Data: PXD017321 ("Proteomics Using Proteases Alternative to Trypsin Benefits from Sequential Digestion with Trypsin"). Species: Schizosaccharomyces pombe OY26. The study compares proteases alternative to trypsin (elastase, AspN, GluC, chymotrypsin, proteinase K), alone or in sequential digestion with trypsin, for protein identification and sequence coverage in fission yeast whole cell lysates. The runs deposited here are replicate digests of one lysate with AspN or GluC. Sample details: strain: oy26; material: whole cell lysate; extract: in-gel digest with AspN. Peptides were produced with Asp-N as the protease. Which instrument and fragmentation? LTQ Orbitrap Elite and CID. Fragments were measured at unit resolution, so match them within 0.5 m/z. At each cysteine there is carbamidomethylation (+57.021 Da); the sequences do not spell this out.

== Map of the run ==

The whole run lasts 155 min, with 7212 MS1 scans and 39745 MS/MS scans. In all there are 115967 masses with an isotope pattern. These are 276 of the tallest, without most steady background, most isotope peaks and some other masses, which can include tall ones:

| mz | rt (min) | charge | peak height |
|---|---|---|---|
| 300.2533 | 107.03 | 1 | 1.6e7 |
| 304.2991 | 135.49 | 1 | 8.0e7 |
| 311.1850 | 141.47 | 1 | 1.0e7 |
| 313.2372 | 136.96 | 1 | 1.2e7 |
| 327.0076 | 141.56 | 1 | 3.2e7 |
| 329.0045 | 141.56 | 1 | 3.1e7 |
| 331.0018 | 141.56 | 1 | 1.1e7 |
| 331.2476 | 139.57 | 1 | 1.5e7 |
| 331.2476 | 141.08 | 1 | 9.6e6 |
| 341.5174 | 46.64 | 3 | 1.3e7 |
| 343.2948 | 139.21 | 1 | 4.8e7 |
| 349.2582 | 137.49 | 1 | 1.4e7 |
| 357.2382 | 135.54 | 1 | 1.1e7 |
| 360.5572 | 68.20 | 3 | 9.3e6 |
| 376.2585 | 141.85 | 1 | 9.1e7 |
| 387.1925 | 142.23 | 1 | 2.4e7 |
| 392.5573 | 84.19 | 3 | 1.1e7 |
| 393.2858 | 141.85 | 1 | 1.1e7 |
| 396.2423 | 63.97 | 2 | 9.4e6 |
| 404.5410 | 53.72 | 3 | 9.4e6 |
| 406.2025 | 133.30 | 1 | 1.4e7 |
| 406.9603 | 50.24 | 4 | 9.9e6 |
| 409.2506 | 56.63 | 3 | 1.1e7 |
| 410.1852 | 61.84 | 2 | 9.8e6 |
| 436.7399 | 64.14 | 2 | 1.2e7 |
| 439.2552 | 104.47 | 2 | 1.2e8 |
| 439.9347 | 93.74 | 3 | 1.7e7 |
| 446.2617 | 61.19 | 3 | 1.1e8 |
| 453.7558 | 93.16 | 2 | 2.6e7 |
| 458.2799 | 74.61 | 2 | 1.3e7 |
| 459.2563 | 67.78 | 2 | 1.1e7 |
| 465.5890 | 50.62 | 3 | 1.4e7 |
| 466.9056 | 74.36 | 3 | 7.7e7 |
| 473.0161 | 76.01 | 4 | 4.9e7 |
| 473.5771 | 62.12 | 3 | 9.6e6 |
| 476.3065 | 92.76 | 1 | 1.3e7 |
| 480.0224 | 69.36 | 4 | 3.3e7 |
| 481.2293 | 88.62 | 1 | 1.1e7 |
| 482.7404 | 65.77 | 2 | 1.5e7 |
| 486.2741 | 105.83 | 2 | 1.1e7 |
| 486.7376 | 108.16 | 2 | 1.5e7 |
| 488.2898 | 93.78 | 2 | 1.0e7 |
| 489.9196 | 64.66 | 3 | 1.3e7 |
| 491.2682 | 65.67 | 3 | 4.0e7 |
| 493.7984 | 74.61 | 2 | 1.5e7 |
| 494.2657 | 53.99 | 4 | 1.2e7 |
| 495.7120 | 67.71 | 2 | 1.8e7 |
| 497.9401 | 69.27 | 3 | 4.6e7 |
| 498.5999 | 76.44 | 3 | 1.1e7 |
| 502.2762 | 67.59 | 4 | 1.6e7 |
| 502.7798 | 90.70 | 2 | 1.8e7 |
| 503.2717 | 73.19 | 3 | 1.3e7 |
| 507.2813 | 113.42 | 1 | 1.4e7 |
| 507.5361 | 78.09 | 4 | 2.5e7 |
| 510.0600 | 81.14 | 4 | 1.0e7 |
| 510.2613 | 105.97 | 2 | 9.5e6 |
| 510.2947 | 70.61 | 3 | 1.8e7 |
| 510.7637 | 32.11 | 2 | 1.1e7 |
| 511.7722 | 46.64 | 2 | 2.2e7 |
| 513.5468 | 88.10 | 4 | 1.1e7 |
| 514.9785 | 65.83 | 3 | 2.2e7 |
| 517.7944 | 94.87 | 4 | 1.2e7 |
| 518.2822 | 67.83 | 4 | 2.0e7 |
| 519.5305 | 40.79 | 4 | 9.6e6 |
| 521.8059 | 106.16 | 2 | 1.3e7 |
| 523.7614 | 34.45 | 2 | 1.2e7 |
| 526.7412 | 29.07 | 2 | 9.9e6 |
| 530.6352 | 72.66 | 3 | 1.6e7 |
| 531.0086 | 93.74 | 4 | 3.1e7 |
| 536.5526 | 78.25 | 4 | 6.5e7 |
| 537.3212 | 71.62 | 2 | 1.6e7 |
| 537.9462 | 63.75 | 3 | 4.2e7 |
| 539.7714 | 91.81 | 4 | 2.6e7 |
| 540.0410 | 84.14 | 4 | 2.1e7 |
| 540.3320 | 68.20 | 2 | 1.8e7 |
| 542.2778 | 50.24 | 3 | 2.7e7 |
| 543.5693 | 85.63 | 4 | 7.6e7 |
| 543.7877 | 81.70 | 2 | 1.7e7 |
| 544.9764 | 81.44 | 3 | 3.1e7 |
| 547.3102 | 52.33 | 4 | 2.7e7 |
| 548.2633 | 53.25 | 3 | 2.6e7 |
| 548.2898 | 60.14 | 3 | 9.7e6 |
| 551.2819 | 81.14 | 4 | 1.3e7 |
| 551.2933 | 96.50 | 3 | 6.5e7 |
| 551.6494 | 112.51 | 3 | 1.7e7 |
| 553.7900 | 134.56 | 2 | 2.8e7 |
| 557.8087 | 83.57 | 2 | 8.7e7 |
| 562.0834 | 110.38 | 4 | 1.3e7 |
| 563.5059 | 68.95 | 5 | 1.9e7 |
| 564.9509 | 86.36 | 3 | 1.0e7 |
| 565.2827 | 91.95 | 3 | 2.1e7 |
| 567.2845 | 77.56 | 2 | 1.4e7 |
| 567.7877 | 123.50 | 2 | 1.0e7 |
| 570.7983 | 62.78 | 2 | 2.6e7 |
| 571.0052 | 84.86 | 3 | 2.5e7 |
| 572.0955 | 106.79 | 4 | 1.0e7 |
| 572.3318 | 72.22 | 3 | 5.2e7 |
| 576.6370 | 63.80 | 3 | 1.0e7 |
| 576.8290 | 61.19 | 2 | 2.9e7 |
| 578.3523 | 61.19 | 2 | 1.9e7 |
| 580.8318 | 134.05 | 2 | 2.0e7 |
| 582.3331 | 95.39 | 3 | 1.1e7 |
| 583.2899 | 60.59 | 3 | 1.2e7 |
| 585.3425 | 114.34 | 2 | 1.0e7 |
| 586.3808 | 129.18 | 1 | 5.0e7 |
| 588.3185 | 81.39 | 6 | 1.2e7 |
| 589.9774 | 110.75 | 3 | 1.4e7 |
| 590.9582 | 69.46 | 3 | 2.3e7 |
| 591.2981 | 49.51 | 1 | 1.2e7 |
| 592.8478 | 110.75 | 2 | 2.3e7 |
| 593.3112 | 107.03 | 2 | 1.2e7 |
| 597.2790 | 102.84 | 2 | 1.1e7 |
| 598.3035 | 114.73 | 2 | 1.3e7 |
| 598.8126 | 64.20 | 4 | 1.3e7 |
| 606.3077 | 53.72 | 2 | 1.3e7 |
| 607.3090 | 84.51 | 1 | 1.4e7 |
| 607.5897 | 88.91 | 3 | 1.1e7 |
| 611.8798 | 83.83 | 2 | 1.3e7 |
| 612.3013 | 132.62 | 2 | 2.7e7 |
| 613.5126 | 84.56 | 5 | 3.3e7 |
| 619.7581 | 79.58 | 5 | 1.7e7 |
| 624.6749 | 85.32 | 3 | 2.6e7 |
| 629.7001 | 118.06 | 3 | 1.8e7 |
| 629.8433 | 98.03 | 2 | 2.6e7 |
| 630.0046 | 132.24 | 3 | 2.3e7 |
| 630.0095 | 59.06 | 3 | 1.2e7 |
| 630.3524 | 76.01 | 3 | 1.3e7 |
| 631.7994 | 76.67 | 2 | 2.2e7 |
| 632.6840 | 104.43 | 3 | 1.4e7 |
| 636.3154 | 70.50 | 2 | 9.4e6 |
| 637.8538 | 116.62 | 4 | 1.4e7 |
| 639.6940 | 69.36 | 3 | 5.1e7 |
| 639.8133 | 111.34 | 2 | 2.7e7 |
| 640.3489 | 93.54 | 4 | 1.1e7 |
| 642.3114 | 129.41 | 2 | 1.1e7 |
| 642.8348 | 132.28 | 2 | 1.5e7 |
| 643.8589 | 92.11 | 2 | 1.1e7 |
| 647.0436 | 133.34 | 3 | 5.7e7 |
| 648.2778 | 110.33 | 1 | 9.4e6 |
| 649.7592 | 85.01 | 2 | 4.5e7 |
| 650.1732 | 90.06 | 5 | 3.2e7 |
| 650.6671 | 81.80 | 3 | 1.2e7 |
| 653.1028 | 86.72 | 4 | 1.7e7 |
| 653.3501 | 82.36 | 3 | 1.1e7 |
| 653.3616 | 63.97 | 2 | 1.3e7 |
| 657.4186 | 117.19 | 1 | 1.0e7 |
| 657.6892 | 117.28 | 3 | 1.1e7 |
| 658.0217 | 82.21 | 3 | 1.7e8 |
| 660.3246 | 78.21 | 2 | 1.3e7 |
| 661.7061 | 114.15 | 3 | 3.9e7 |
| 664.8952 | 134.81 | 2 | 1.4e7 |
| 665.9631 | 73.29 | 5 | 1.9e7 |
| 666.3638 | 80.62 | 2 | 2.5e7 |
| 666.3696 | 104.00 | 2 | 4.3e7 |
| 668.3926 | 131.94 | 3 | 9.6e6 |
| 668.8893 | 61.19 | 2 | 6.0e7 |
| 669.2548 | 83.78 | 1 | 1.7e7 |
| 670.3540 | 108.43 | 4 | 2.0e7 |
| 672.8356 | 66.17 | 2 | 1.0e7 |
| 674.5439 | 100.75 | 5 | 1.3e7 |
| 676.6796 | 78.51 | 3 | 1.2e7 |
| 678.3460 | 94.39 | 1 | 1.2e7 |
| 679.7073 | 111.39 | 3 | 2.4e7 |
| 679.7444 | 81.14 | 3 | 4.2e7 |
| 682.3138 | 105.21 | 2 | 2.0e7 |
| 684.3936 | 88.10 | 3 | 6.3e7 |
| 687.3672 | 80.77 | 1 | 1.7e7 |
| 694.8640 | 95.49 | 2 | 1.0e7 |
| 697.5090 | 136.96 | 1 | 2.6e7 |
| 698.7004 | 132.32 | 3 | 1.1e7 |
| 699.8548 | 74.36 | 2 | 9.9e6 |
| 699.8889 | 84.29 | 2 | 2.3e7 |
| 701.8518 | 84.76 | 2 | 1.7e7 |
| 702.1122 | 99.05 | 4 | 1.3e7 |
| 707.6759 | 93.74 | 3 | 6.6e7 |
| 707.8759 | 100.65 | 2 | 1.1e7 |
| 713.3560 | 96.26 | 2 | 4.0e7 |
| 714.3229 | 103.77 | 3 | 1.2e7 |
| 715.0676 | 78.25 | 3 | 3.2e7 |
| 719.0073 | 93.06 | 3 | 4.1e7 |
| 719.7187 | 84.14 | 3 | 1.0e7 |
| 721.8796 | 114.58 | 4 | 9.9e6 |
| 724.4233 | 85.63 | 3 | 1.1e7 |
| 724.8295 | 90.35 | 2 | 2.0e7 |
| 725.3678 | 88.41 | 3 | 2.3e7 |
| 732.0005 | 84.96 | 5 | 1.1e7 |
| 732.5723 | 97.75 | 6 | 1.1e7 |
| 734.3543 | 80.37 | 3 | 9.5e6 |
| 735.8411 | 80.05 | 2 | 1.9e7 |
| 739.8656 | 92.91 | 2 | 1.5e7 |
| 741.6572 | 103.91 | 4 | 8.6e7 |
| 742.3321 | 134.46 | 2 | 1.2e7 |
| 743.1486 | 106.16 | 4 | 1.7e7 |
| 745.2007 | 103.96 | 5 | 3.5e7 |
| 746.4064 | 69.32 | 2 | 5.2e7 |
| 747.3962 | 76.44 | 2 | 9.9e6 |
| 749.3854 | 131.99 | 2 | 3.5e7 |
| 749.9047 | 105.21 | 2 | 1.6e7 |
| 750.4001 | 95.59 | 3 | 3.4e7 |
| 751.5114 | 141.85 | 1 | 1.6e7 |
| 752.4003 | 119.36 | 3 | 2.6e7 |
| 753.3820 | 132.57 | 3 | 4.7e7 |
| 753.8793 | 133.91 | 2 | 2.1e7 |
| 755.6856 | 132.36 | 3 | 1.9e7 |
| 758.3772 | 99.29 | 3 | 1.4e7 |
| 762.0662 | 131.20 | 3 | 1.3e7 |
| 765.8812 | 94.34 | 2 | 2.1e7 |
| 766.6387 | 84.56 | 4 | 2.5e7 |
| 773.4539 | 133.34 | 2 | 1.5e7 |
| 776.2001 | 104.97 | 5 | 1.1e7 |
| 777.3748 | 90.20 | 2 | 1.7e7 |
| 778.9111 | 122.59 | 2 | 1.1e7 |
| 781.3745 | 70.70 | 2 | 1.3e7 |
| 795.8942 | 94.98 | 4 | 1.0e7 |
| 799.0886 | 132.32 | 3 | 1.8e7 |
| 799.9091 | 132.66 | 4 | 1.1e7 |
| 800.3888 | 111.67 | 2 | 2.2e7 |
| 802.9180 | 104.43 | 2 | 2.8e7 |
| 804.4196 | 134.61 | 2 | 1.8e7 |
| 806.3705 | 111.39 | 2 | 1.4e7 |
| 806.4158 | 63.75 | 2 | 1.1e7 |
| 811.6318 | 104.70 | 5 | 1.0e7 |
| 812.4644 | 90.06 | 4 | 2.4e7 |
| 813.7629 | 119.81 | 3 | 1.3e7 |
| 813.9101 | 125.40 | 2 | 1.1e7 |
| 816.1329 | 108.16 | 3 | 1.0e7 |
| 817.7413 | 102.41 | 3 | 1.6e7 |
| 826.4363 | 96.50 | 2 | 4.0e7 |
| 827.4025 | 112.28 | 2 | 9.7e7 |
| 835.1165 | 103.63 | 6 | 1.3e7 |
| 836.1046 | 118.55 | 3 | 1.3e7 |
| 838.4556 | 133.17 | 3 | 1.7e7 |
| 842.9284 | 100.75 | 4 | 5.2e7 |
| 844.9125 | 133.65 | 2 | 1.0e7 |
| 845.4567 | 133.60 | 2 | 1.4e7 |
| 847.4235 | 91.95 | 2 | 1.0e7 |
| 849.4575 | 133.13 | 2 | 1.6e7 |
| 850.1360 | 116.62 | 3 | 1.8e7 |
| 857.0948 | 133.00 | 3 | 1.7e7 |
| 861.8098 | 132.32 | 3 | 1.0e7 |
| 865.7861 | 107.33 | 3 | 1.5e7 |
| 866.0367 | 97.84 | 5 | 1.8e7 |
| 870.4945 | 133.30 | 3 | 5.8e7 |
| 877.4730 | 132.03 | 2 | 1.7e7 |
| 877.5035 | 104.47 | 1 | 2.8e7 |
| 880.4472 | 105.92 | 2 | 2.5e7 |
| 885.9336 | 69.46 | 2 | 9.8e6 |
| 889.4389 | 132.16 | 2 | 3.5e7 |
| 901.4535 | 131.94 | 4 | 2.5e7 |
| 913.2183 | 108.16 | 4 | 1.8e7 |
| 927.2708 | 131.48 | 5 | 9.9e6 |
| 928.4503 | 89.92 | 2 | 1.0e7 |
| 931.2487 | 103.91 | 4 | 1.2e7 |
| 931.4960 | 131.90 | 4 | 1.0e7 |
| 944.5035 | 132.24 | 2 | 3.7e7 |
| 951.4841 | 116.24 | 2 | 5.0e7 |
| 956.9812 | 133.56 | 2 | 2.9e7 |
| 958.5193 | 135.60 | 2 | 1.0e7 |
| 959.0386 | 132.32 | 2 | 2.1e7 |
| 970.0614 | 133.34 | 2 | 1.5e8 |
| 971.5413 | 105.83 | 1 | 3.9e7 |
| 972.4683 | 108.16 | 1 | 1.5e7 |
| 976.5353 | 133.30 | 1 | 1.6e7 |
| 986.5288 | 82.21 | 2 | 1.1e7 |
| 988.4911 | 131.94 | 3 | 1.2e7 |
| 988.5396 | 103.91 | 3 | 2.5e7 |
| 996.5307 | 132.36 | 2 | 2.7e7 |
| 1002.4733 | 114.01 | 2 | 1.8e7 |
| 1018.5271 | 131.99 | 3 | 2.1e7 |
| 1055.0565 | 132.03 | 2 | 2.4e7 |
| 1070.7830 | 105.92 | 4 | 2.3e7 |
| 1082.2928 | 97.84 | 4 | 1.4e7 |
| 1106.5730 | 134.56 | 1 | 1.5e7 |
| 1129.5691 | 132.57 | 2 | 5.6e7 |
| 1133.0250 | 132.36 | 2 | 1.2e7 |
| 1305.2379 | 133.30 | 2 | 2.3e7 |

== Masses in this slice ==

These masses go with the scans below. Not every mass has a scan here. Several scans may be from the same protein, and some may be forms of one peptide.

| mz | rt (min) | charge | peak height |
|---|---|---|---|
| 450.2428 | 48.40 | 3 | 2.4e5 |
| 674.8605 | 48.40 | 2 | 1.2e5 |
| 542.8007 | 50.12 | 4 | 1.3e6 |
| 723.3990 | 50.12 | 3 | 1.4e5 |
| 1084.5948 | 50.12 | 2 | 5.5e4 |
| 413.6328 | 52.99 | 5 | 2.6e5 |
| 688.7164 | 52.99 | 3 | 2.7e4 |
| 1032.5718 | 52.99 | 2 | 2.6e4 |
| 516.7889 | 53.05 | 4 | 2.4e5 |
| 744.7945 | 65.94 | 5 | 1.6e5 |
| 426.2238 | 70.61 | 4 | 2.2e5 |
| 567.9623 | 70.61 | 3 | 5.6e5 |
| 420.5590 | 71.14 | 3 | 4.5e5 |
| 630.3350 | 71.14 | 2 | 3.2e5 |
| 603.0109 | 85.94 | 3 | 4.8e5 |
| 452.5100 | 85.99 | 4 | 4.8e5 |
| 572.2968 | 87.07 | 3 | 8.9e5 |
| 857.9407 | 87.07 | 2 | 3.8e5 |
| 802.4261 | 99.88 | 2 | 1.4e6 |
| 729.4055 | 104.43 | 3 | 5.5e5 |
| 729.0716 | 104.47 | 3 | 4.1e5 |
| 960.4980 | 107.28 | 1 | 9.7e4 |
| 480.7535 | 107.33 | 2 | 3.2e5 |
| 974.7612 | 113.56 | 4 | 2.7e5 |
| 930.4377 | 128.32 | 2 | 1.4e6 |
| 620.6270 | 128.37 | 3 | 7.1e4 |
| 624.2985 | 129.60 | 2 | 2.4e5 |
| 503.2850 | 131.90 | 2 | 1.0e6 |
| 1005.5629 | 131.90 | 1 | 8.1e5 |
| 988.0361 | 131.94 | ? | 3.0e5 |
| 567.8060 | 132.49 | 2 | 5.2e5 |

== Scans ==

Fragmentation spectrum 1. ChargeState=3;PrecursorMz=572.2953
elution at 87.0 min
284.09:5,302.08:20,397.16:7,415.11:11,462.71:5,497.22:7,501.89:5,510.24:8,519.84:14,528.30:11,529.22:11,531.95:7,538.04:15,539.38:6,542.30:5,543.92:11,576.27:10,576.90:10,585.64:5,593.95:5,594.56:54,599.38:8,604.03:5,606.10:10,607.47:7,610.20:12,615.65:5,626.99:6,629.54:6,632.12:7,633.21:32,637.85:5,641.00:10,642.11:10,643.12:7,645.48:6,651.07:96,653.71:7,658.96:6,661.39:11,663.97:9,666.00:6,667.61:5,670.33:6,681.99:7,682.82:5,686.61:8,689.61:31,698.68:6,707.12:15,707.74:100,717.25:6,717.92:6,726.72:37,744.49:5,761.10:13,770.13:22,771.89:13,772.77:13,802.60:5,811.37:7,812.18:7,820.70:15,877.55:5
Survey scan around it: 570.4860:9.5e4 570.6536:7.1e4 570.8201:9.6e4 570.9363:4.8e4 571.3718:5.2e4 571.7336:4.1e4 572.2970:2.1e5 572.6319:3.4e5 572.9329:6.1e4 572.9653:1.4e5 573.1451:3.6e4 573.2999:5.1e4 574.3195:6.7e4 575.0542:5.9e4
ID: DGELLIEQHRFLSTG
Assignment confidence: 0.99
Ion assignments:
b3: 302.08
b4: 415.11
b5: 528.30
y9^2: 538.04
y10^2: 594.56
y11^2: 651.07
y12^2: 707.74
b12^2: 726.72
b13-H2O^2: 761.10
b13^2 or b7: 770.13
y13^2: 771.89
b14^2: 820.70

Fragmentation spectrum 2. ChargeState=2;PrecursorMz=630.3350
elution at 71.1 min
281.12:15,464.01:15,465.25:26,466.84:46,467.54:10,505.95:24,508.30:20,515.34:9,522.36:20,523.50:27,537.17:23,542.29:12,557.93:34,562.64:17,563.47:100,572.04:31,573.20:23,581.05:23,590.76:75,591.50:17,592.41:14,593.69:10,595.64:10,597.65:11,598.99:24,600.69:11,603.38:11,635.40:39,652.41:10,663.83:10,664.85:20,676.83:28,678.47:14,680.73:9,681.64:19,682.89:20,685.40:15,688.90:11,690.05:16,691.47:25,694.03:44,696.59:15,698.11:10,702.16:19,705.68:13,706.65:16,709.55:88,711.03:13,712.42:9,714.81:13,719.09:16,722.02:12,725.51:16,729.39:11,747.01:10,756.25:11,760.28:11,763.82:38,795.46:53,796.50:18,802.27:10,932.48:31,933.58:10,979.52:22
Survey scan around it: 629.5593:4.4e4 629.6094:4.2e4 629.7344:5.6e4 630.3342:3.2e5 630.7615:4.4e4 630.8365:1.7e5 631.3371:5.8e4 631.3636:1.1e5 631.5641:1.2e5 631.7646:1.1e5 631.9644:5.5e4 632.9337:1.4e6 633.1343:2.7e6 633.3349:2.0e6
ID: DVLHGIKSEYV
Assignment confidence: 0.99
Ion assignments:
y2: 281.12
b4: 465.25
y8^2: 466.84
b5: 522.36
y9^2: 523.50
b10^2: 572.04
b6: 635.40
y7: 795.46
y7 13C: 796.50
y8: 932.48
y8 13C: 933.58
b9: 979.52

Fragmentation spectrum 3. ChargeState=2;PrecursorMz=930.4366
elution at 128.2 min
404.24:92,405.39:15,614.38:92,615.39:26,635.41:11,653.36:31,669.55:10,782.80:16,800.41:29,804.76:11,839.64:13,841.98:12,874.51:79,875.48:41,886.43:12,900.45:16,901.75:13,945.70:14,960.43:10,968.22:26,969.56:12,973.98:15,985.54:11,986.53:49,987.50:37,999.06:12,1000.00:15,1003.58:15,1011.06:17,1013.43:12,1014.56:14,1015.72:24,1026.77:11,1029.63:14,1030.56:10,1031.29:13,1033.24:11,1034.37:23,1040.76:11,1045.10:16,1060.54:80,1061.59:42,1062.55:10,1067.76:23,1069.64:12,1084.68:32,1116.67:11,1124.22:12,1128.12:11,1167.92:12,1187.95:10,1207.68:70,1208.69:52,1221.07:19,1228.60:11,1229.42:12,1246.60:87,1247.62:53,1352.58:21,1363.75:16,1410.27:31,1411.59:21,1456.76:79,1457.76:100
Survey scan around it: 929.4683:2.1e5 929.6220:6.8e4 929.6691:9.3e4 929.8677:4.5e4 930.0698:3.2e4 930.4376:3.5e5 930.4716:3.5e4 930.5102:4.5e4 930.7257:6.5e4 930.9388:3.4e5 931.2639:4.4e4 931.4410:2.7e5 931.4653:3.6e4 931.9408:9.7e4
ID: DFFSGVFGEPYPLPKC
Assignment confidence: 0.90
Ion assignments:
y3: 404.24
y3 13C: 405.39
y5: 614.38
y5 13C: 615.39
b6-H2O: 635.41
b6: 653.36
b7: 800.41
y7: 874.51
y7 13C: 875.48
y8-H2O: 985.54
b9: 986.53
b9 13C: 987.50
y8: 1003.58
y9: 1060.54
y9 13C: 1061.59
y10: 1207.68
y10 13C: 1208.69
b11-H2O: 1228.60
b11: 1246.60
b11 13C: 1247.62
y12: 1363.75
b13: 1456.76

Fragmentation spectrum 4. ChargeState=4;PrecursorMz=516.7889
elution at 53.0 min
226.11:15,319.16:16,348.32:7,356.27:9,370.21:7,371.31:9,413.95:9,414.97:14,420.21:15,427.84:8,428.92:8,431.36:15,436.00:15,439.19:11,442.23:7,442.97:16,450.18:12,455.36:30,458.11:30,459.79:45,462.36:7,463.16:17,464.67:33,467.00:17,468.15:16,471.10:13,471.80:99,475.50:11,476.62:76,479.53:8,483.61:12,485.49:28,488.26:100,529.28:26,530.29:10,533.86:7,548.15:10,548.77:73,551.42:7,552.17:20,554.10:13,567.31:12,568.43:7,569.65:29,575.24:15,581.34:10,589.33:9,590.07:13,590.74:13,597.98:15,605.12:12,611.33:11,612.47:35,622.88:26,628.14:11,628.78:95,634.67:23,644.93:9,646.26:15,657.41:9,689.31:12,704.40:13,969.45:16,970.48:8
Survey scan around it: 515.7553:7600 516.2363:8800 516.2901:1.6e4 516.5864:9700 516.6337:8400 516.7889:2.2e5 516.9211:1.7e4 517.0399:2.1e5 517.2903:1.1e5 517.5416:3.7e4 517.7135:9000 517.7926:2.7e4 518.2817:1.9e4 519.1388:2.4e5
ID: DDKNRNLLPKNVKPIHY
Assignment confidence: 0.99
Ion assignments:
y2: 319.16
b8^2: 485.49
y4: 529.28
y4 13C: 530.29
b9^2: 533.86
y9^2: 548.77
b10^2: 597.98
y10^2: 605.12
b5-H2O: 611.33
y15^3: 612.47
b16^3: 628.78
y5: 657.41
b12^2: 704.40
b8: 969.45
b8 13C: 970.48

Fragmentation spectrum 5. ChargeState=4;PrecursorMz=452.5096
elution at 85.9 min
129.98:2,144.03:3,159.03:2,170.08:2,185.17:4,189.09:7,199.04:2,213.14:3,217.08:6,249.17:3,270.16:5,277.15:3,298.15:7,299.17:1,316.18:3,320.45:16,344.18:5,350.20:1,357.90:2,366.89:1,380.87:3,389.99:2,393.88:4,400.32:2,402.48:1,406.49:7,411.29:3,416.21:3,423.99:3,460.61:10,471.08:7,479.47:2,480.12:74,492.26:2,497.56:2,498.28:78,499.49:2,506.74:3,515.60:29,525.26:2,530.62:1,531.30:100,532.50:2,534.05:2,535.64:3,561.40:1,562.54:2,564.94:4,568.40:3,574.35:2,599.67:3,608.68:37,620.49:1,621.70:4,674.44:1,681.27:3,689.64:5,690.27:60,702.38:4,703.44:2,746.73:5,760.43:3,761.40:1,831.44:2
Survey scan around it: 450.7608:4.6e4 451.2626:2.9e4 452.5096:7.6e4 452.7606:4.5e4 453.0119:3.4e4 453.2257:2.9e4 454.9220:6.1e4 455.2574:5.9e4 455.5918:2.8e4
ID: DTVIYWAPLKLKTMK
Assignment confidence: 0.99
Ion assignments:
a2: 189.09
b2: 217.08
b3-H2O: 298.15
b3: 316.18
y8^3: 320.45
b4-H2O: 411.29
y11^3: 460.61
y8^2: 480.12
y12^3: 498.28
y9^2: 515.60
y13^3: 531.30
b5-H2O: 574.35
y10^2: 608.68
y11^2: 690.27
y12^2: 746.73
b6-H2O: 760.43
b6-H2O 13C: 761.40

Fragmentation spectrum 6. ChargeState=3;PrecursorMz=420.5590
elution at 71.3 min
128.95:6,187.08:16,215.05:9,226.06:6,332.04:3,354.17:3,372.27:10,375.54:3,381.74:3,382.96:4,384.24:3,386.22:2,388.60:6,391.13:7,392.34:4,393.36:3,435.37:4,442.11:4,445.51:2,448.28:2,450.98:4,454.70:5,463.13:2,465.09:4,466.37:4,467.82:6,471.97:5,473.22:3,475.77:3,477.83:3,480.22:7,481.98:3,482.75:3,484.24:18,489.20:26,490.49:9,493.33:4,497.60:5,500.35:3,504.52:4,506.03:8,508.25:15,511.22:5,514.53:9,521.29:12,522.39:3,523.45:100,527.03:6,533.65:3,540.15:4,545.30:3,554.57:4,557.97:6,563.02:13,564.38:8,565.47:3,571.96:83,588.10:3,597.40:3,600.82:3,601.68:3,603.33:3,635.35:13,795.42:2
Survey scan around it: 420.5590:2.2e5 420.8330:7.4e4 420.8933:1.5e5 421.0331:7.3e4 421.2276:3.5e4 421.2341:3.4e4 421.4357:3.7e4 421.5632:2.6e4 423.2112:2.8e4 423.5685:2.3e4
Same neutral mass as scan 2, at another charge and at about the same time. The peaks in common include that scan's b6, b10^2, y7 and y9^2.
ID: DVLHGIKSEYV
Assignment confidence: 0.99
Ion assignments:
a2: 187.08
b2: 215.05
b9^2: 490.49
y9-H2O^2: 514.53
y9^2: 523.45
b10-H2O^2: 563.02
b10^2: 571.96
b6: 635.35
y7: 795.42

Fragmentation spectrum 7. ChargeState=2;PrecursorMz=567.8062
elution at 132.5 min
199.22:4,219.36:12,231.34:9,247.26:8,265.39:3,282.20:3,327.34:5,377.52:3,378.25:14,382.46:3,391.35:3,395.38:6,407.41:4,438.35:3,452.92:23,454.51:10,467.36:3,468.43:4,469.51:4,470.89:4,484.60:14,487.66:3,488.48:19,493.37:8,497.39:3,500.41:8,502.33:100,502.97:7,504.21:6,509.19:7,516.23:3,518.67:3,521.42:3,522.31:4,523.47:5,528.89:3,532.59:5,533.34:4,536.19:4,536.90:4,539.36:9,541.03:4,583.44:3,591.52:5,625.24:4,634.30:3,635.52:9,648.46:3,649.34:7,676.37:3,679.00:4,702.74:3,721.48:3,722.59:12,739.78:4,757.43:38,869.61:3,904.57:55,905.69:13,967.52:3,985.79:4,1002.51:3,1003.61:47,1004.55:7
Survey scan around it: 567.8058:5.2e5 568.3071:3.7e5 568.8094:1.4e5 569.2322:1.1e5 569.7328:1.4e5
ID: DPSISTGVFVL
Assignment confidence: 0.99
Ion assignments:
y2: 231.34
b3-H2O: 282.20
y3: 378.25
b4-H2O: 395.38
b5: 500.41
b6-H2O: 583.44
y6: 635.52
y7: 722.59
b8: 757.43
b9: 904.57
b9 13C: 905.69
b10: 1003.61
b10 13C: 1004.55

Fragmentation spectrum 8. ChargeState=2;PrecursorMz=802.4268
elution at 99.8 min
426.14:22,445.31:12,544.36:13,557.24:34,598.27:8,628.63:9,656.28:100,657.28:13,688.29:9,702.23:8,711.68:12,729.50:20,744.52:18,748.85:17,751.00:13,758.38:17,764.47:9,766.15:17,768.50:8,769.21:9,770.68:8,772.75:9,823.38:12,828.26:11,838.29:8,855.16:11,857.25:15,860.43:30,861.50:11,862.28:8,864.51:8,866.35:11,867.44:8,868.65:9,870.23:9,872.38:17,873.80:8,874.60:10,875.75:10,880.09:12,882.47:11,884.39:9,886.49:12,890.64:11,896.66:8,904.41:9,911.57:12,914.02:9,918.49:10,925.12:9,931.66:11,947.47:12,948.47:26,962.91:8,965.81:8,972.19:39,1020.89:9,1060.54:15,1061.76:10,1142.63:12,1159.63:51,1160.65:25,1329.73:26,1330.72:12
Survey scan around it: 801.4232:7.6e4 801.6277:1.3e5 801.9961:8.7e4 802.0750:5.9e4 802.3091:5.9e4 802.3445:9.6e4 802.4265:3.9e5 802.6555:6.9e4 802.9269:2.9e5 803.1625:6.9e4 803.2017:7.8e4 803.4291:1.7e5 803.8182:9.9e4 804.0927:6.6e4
ID: DLGKNQGFSLVGIQGA
Assignment confidence: 0.99
Ion assignments:
y5: 445.31
y6: 544.36
b6: 656.28
b6 13C: 657.28
y8: 744.52
b8: 860.43
b8 13C: 861.50
b9: 947.47
y10: 948.47
b10: 1060.54
b11-NH3: 1142.63
b11: 1159.63
b11 13C: 1160.65
b13: 1329.73
b13 13C: 1330.72

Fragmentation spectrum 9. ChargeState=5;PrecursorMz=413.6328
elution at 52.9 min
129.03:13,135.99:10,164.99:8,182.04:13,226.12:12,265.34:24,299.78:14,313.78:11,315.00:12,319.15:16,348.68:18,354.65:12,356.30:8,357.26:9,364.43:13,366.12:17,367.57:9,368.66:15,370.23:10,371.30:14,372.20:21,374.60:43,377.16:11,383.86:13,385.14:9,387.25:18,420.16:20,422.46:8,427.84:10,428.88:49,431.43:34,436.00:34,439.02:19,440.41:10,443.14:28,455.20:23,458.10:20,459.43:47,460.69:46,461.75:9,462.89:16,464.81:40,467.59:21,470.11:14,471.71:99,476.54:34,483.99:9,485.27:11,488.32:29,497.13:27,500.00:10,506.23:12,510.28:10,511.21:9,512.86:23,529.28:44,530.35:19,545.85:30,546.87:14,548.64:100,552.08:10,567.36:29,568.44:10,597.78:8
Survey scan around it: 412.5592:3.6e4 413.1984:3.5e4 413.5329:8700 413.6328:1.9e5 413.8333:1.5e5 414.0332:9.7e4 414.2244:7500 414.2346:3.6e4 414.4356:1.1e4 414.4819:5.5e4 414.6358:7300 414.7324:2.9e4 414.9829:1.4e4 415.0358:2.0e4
Same neutral mass as scan 4, at another charge and at about the same time. The peaks in common include scan 4's b8^2, b10^2, y2, y4 and y9^2.
ID: DDKNRNLLPKNVKPIHY
Assignment confidence: 0.99
Ion assignments:
Y immonium: 135.99
y1: 182.04
y2: 319.15
b7^2: 428.88
y7^2: 436.00
b4-H2O: 455.20
b8^2: 485.27
y8^2: 500.00
y4: 529.28
y4 13C: 530.35
y9^2: 548.64
b10^2: 597.78

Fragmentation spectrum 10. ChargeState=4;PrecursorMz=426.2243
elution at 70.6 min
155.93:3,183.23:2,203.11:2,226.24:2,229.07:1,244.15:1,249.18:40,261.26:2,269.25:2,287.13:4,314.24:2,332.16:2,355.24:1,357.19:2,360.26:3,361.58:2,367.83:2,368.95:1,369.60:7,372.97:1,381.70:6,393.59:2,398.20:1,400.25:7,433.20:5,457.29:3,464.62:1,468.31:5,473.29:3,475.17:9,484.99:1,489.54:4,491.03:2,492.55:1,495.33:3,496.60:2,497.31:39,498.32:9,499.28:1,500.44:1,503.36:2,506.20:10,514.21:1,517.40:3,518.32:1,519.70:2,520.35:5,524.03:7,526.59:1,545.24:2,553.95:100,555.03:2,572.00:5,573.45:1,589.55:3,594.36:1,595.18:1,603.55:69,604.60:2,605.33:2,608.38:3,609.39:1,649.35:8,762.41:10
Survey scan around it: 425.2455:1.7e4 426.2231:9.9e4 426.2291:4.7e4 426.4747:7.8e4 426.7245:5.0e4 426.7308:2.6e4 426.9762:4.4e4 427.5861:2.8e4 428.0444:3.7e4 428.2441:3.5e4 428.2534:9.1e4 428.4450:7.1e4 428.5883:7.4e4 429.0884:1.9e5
ID: DALRSSHPIEVPIMH
Assignment confidence: 0.99
Ion assignments:
y4^2: 249.18
y2: 287.13
y3: 400.25
b9^2: 489.54
y4: 497.31
y4 13C: 498.32
y13^3: 506.20
b10^2: 553.95
b11^2: 603.55

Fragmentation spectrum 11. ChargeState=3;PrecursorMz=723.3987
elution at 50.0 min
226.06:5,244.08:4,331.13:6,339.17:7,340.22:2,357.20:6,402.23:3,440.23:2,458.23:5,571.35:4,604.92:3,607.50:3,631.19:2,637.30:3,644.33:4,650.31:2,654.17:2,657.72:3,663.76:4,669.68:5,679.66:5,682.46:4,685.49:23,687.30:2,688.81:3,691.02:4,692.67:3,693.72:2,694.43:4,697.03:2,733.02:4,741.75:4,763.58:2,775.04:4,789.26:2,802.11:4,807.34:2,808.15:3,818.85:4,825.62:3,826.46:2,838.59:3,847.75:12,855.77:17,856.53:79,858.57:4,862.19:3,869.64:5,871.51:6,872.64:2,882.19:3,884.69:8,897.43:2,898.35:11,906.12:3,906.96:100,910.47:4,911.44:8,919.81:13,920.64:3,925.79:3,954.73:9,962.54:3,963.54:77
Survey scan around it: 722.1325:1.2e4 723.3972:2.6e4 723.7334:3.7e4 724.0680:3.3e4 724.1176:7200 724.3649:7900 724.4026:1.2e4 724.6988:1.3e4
ID: DKITPNTVNWKKVNKAPASG
Assignment confidence: 0.99
Ion assignments:
b2: 244.08
y4: 331.13
b3-H2O: 339.17
b3: 357.20
y5: 402.23
b4-H2O: 440.23
b4: 458.23
y7: 644.33
y12^2: 650.31
y19^3: 685.49
y16-NH3^2: 847.75
y16^2: 855.77
y9: 871.51
y9 13C: 872.64
y17^2: 906.96
b16^2: 919.81
y18-NH3^2: 954.73

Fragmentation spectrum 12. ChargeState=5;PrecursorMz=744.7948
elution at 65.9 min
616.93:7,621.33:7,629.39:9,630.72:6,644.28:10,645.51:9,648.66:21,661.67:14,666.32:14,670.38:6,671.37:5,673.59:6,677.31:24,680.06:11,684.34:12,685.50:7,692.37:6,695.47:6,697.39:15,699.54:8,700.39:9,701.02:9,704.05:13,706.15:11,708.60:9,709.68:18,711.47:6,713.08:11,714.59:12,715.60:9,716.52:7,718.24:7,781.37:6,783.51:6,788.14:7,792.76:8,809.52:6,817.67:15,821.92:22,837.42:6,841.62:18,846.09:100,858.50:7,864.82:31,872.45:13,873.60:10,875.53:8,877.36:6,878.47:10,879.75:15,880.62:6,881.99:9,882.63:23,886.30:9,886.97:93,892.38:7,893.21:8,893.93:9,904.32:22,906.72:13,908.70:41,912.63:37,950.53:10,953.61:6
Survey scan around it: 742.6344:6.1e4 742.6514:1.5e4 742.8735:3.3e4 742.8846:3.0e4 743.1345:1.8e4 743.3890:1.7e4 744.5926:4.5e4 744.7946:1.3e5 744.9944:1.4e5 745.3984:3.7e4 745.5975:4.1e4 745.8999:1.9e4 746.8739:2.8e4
ID: DRSKKIKVDKEALESYKLNSEQSGIYRVNYSA with an M+1 precursor
Assignment confidence: 0.75
Ion assignments:
b15^2: 864.82
y7: 872.45

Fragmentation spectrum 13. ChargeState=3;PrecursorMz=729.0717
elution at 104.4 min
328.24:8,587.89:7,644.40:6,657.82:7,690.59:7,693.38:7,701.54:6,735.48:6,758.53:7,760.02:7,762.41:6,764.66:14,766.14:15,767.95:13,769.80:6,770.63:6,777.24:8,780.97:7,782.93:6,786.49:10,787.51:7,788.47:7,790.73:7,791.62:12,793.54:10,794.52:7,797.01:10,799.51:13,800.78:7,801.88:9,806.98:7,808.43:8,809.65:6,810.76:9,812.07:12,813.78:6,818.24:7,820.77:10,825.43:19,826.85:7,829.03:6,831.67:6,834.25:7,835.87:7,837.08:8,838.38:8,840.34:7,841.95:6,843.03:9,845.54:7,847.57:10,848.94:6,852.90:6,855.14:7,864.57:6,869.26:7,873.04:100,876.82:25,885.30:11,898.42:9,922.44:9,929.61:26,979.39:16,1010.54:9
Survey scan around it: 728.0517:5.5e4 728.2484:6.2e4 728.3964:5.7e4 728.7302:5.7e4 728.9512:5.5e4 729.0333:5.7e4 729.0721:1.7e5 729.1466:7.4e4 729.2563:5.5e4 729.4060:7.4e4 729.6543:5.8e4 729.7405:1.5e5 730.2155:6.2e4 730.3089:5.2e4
ID: DIVLPLPGRNVIYPKNETF
Assignment confidence: 0.99
Ion assignments:
b3: 328.24
b11^2: 587.89
b12^2: 644.40
y6: 735.48
y13^2: 767.95
y15^2: 873.04
y7: 898.42
y16^2: 929.61
y17^2: 979.39
b18^2: 1010.54

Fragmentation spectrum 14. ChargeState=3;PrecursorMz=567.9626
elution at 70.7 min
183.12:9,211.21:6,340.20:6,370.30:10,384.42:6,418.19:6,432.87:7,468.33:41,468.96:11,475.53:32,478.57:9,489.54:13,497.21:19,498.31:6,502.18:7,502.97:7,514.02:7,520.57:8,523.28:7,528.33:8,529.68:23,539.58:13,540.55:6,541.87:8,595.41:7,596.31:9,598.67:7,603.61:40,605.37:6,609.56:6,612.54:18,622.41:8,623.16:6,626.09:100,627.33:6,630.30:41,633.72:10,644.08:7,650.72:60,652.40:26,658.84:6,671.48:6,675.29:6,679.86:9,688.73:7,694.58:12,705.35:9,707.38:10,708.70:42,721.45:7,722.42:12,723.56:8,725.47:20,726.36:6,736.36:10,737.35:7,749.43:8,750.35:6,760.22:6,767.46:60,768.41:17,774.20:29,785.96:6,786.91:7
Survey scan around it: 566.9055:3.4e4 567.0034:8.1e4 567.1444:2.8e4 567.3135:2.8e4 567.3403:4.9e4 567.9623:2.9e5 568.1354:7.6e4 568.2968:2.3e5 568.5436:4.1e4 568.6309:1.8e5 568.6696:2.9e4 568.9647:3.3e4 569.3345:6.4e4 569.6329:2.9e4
The same neutral mass as scan 10, at another charge and at about the same time. Shared peaks include that scan's b9^2, b11^2 and y4.
ID: DALRSSHPIEVPIMH
Assignment confidence: 0.99
Ion assignments:
b7^2: 384.42
b8^2: 432.87
y8^2: 468.33
b9^2: 489.54
y4: 497.21
y4 13C: 498.31
y5: 596.31
b11^2: 603.61
b6: 630.30
y6-H2O: 707.38
b13^2: 708.70
y6: 725.47
y6 13C: 726.36
b7: 767.46
b7 13C: 768.41
b14^2: 774.20

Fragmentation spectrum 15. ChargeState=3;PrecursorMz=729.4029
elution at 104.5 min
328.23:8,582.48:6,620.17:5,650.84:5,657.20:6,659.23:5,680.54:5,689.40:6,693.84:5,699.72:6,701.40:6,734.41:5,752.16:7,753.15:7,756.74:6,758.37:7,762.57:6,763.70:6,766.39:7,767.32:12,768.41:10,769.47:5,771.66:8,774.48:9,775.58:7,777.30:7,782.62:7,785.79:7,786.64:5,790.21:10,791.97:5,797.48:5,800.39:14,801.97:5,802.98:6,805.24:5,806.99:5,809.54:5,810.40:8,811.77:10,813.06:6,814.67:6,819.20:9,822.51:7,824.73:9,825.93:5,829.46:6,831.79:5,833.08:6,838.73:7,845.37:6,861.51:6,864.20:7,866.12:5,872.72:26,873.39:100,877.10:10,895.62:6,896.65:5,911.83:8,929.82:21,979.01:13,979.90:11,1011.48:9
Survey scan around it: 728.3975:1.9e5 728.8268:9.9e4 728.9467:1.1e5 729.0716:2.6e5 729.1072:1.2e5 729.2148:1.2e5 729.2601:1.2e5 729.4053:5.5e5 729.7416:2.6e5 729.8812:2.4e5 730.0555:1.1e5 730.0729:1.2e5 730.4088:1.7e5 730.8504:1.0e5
ID: DIVLPLPGRN[Deamidated]VIYPKNETF
Assignment confidence: 0.40
Next best: DIVLPLPGRNVIYPKN[Deamidated]ETF (prob. 0.20); DIVLPLPGRNVIYPKNETF with an M+1 precursor (prob. 0.15)
Ion assignments (first sequence):
b3: 328.23
y14^2: 824.73
y15^2: 873.39
y16^2: 929.82
y8: 1011.48

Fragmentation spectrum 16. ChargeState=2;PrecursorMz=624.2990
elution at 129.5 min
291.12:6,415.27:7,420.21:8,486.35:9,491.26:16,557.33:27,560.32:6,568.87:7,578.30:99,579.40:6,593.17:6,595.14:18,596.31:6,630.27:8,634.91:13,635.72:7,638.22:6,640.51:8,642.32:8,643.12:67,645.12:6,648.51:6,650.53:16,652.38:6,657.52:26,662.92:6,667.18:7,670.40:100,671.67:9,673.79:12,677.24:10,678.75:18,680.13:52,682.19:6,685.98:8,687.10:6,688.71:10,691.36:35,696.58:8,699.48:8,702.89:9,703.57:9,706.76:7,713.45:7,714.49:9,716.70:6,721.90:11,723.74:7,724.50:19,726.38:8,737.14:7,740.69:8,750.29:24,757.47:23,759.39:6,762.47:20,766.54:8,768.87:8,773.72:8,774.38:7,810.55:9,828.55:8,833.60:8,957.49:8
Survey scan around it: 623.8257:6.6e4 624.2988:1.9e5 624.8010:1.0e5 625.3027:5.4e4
ID: DLWAALSAESGQ
Assignment confidence: 0.99
Ion assignments:
y3: 291.12
b3: 415.27
y4: 420.21
b4: 486.35
y5: 491.26
b5: 557.33
y6-H2O: 560.32
y6: 578.30
y6 13C: 579.40
b6-H2O: 652.38
b6: 670.40
y7: 691.36
b7: 757.47
y8: 762.47
b8-H2O: 810.55
b8: 828.55
y9: 833.60
b9: 957.49

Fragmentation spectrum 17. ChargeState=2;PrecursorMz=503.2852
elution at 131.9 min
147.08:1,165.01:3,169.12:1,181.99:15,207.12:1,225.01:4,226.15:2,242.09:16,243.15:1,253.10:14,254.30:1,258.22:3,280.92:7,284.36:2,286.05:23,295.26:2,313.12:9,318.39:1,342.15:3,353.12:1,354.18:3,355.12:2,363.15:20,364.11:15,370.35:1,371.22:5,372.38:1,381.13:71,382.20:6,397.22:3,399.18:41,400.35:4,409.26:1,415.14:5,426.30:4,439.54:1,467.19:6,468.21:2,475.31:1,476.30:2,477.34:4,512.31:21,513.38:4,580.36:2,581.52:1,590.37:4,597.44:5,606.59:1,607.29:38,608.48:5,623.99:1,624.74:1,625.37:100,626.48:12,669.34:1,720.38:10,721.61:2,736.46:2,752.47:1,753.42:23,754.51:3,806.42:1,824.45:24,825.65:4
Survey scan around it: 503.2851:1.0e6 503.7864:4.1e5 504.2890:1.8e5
ID: DGLILLQAY
Assignment confidence: 0.99
Ion assignments:
y1-NH3: 165.01
y1: 181.99
y2: 253.10
a3: 258.22
b3: 286.05
y3-H2O: 363.15
a4: 371.22
y3: 381.13
b4: 399.18
b4 13C: 400.35
y4-H2O: 476.30
b5: 512.31
b5 13C: 513.38
y5-NH3: 590.37
a6: 597.44
y5: 607.29
y5 13C: 608.48
b6: 625.37
b6 13C: 626.48
y6: 720.38
b7: 753.42
b7 13C: 754.51
b8: 824.45

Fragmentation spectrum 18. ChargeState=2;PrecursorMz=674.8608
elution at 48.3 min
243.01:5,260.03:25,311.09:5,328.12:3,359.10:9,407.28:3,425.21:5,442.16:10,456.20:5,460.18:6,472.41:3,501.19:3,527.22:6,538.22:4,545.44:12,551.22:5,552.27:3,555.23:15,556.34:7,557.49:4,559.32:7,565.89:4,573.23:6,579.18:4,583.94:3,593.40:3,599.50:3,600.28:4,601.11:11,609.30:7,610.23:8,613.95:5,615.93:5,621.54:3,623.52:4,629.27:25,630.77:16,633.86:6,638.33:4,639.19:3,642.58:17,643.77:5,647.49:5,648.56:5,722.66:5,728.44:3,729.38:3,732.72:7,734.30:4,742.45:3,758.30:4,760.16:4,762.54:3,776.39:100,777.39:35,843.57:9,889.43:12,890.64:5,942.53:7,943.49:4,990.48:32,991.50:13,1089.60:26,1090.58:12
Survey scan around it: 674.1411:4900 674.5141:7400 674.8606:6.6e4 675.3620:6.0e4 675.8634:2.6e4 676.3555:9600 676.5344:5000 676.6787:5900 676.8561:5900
ID: MQVTIPKSTSKE
Assignment confidence: 0.99
Ion assignments:
b2-NH3: 243.01
b2: 260.03
b3: 359.10
b4-H2O: 442.16
b4: 460.18
y10^2: 545.44
y5: 551.22
b5-H2O: 555.23
b5: 573.23
y11^2: 609.30
y7-H2O: 758.30
y7: 776.39
y7 13C: 777.39
y8: 889.43
y9: 990.48
y9 13C: 991.50
y10: 1089.60
y10 13C: 1090.58

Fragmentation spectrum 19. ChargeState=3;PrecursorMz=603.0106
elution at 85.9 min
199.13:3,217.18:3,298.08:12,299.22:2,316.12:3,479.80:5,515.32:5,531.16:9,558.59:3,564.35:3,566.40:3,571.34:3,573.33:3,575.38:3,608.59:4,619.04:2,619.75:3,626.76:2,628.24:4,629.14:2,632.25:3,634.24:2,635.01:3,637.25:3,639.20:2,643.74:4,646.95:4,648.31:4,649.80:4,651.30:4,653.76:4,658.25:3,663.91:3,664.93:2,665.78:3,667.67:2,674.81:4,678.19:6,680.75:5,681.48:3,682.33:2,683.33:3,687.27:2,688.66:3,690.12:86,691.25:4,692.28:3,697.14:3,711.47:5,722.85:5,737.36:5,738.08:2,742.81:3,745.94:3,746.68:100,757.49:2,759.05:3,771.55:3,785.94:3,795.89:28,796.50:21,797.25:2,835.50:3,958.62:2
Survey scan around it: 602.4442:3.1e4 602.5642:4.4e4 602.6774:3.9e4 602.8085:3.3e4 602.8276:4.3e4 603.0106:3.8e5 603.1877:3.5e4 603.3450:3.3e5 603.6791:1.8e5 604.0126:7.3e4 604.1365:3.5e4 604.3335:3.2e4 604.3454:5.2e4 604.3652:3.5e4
The same neutral mass as scan 5, in a different charge state and at about the same time. Recurring here: that scan's b2, b3, y11^2, y12^2 and y13^3.
ID: DTVIYWAPLKLKTMK
Assignment confidence: 0.99
Ion assignments:
b2: 217.18
b3-H2O: 298.08
b3: 316.12
y13^3: 531.16
y11^2: 690.12
y12^2: 746.68
y13^2: 795.89
y8: 958.62

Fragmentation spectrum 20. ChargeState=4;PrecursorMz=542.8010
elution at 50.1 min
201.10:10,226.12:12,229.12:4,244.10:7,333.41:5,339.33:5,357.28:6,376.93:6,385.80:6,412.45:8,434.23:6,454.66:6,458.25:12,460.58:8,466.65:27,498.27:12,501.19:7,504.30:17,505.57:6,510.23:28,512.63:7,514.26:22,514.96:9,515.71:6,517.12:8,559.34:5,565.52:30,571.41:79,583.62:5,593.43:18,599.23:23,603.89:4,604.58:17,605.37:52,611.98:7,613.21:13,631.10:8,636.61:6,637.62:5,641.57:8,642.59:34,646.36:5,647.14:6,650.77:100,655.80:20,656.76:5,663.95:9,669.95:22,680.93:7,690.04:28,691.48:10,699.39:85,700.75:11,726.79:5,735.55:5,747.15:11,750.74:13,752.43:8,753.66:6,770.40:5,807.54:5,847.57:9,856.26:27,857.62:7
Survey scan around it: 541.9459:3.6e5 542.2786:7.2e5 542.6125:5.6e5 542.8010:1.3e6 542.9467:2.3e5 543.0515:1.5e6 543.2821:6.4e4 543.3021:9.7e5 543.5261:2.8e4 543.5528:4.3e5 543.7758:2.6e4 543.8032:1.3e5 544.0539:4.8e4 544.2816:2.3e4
The same neutral mass as scan 11, in a different charge state and at about the same time. Recurring here: scan 11's b2, b3, b4, y12^2 and y16^2.
ID: DKITPNTVNWKKVNKAPASG
Assignment confidence: 0.99
Ion assignments:
b2-H2O: 226.12
b2: 244.10
b3: 357.28
b4: 458.25
y16^3: 571.41
y11^2: 593.43
y18^3: 642.59
y12^2: 650.77
y14^2: 750.74
b7-H2O: 752.43
b7: 770.40
y15^2: 807.54
y16^2: 856.26

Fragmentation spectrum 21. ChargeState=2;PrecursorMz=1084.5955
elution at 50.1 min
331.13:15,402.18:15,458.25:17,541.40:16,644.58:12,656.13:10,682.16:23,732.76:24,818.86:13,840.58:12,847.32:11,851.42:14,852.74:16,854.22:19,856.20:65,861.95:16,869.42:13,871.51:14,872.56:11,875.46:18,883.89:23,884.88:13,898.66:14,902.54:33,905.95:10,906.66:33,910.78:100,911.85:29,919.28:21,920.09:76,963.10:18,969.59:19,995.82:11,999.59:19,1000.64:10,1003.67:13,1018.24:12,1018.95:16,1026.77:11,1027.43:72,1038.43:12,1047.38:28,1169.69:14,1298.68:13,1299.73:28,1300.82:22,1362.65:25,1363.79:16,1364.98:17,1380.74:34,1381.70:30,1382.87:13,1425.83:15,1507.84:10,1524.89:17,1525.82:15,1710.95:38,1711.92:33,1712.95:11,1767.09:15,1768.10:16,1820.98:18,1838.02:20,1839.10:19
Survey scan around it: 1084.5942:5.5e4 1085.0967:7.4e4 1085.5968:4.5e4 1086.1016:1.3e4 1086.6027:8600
The same neutral mass as scan 11, in a different charge state and at about the same time. The peaks in common include that scan's b4, y4, y5, y7, y9, y16^2 and y17^2.
ID: DKITPNTVNWKKVNKAPASG
Assignment confidence: 0.99
Ion assignments:
y4: 331.13
y5: 402.18
b4: 458.25
y7: 644.58
b8-H2O: 851.42
y16^2: 856.20
b8: 869.42
y9: 871.51
y17^2: 906.66
y18^2: 963.10
y10: 999.59
y10 13C: 1000.64
b18^2: 1003.67
y19^2: 1027.43
b10: 1169.69
y12: 1299.73
y12 13C: 1300.82
b12: 1425.83
b13-NH3: 1507.84
b13: 1524.89
b13 13C: 1525.82
y16: 1710.95
y16 13C: 1711.92
b15: 1767.09
b15 13C: 1768.10
b16-NH3: 1820.98
b16: 1838.02
b16 13C: 1839.10

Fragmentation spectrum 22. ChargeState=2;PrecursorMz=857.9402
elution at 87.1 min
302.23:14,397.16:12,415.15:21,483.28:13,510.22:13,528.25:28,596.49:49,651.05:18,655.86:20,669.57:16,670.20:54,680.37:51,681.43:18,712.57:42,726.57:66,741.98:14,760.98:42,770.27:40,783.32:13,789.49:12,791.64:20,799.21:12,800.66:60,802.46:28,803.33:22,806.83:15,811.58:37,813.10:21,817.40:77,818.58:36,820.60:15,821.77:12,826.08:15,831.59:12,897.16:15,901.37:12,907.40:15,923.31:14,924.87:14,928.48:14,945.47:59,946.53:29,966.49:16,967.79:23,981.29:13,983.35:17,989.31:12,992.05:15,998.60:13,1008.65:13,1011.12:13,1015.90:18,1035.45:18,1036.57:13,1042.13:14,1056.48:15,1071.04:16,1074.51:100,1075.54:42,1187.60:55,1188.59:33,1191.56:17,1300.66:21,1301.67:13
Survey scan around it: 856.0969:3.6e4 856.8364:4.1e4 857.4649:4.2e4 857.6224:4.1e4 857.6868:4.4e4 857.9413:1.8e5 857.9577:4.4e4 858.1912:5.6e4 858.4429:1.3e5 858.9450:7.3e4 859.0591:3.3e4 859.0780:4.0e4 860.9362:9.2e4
Same neutral mass as scan 1, in a different charge state and at about the same time. Shared peaks include that scan's b4, b5, b12^2 and y11^2.
ID: DGELLIEQHRFLSTG
Assignment confidence: 0.99
Ion assignments:
b4-H2O: 397.16
b4: 415.15
b5-H2O: 510.22
b5: 528.25
b10^2: 596.49
y11^2: 651.05
y6: 680.37
y6 13C: 681.43
b12^2: 726.57
b7 or b13^2: 770.27
y14^2: 800.66
y7: 817.40
y7 13C: 818.58
y8-NH3: 928.48
y8: 945.47
y8 13C: 946.53
b9: 1035.45
b9 13C: 1036.57
y9-H2O: 1056.48
y9: 1074.51
y9 13C: 1075.54
y10: 1187.60
y10 13C: 1188.59
b10: 1191.56
y11: 1300.66
y11 13C: 1301.67

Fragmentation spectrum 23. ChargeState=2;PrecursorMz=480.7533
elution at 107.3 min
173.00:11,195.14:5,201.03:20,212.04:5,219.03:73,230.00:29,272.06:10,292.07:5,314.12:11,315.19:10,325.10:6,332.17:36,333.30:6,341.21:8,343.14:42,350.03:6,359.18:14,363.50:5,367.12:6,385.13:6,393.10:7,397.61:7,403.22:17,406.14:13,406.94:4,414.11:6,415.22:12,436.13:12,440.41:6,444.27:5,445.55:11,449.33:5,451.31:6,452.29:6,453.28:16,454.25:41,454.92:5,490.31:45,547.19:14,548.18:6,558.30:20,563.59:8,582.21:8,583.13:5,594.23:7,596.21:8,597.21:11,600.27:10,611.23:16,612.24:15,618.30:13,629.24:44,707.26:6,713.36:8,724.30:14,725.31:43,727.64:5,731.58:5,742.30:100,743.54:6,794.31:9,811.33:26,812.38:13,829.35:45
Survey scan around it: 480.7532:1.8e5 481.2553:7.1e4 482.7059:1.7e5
ID: DNLQSALSL
Assignment confidence: 0.99
Ion assignments:
y2-H2O: 201.03
b2-H2O: 212.04
y2: 219.03
b2: 230.00
y3-H2O: 314.12
b3-H2O: 325.10
y3: 332.17
b3: 343.14
y4-H2O: 385.13
y4: 403.22
y5: 490.31
b5: 558.30
y6-H2O: 600.27
b6-H2O: 611.23
y6: 618.30
b6: 629.24
y7-H2O: 713.36
b7-H2O: 724.30
b7-NH3: 725.31
b7: 742.30
b8-H2O: 811.33
b8: 829.35

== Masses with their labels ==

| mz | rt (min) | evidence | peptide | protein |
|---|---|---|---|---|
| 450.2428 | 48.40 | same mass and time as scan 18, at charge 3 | MQVTIPKSTSKE | ape1 |
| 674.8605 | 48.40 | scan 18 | MQVTIPKSTSKE | ape1 |
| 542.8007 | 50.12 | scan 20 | DKITPNTVNWKKVNKAPASG | fim1 |
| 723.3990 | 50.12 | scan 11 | DKITPNTVNWKKVNKAPASG | fim1 |
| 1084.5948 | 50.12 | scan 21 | DKITPNTVNWKKVNKAPASG | fim1 |
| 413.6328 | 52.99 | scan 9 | DDKNRNLLPKNVKPIHY | ape1 |
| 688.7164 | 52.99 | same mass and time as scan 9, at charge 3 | DDKNRNLLPKNVKPIHY | ape1 |
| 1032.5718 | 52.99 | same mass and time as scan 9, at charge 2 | DDKNRNLLPKNVKPIHY | ape1 |
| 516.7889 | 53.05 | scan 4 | DDKNRNLLPKNVKPIHY | ape1 |
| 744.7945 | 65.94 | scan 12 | DRSKKIKVDKEALESYKLNSEQSGIYRVNYSA with an M+1 precursor (uncertain) | ape1, if the peptide is right |
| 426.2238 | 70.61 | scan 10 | DALRSSHPIEVPIMH | ape1 |
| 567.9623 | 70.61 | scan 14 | DALRSSHPIEVPIMH | ape1 |
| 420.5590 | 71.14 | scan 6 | DVLHGIKSEYV | fim1 |
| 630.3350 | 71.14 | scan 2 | DVLHGIKSEYV | fim1 |
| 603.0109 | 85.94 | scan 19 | DTVIYWAPLKLKTMK | ape1 |
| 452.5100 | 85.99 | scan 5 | DTVIYWAPLKLKTMK | ape1 |
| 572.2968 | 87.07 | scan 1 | DGELLIEQHRFLSTG | ape1 |
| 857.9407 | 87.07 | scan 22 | DGELLIEQHRFLSTG | ape1 |
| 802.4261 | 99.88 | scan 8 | DLGKNQGFSLVGIQGA | fim1 |
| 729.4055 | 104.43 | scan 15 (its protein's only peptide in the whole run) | DIVLPLPGRN[Deamidated]VIYPKNETF (only a guess) | pus7, if the peptide is right (rests on one peptide) |
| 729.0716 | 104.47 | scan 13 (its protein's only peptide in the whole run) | DIVLPLPGRNVIYPKNETF | pus7 (rests on one peptide) |
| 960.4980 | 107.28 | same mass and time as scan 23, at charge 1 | DNLQSALSL | ape1 |
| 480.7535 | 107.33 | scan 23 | DNLQSALSL | ape1 |
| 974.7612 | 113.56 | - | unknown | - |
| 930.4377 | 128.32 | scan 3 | DFFSGVFGEPYPLPKC | ape1 |
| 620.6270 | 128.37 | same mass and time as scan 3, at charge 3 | DFFSGVFGEPYPLPKC | ape1 |
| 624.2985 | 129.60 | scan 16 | DLWAALSAESGQ | ape1 |
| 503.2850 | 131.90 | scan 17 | DGLILLQAY | fim1 |
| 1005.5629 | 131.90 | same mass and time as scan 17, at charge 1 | DGLILLQAY | fim1 |
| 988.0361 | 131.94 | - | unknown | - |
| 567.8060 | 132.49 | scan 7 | DPSISTGVFVL | fim1 |

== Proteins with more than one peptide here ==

- Scans 1, 3, 4, 5, 9, 10, 14, 16, 18, 19, 22 and 23: 8 peptides of Aminopeptidase 1 (ape1, Q9USX1). These scans cover residues 1-29, 255-270, 366-389, 441-452, 477-491 and 498-512 of its 882 residues. Scan 12 may belong here too.
- Scans 2, 6, 7, 8, 11, 17, 20 and 21: 5 peptides of Fimbrin (fim1, O59945). These scans cover residues 413-441, 458-473 and 536-557 of its 614 residues.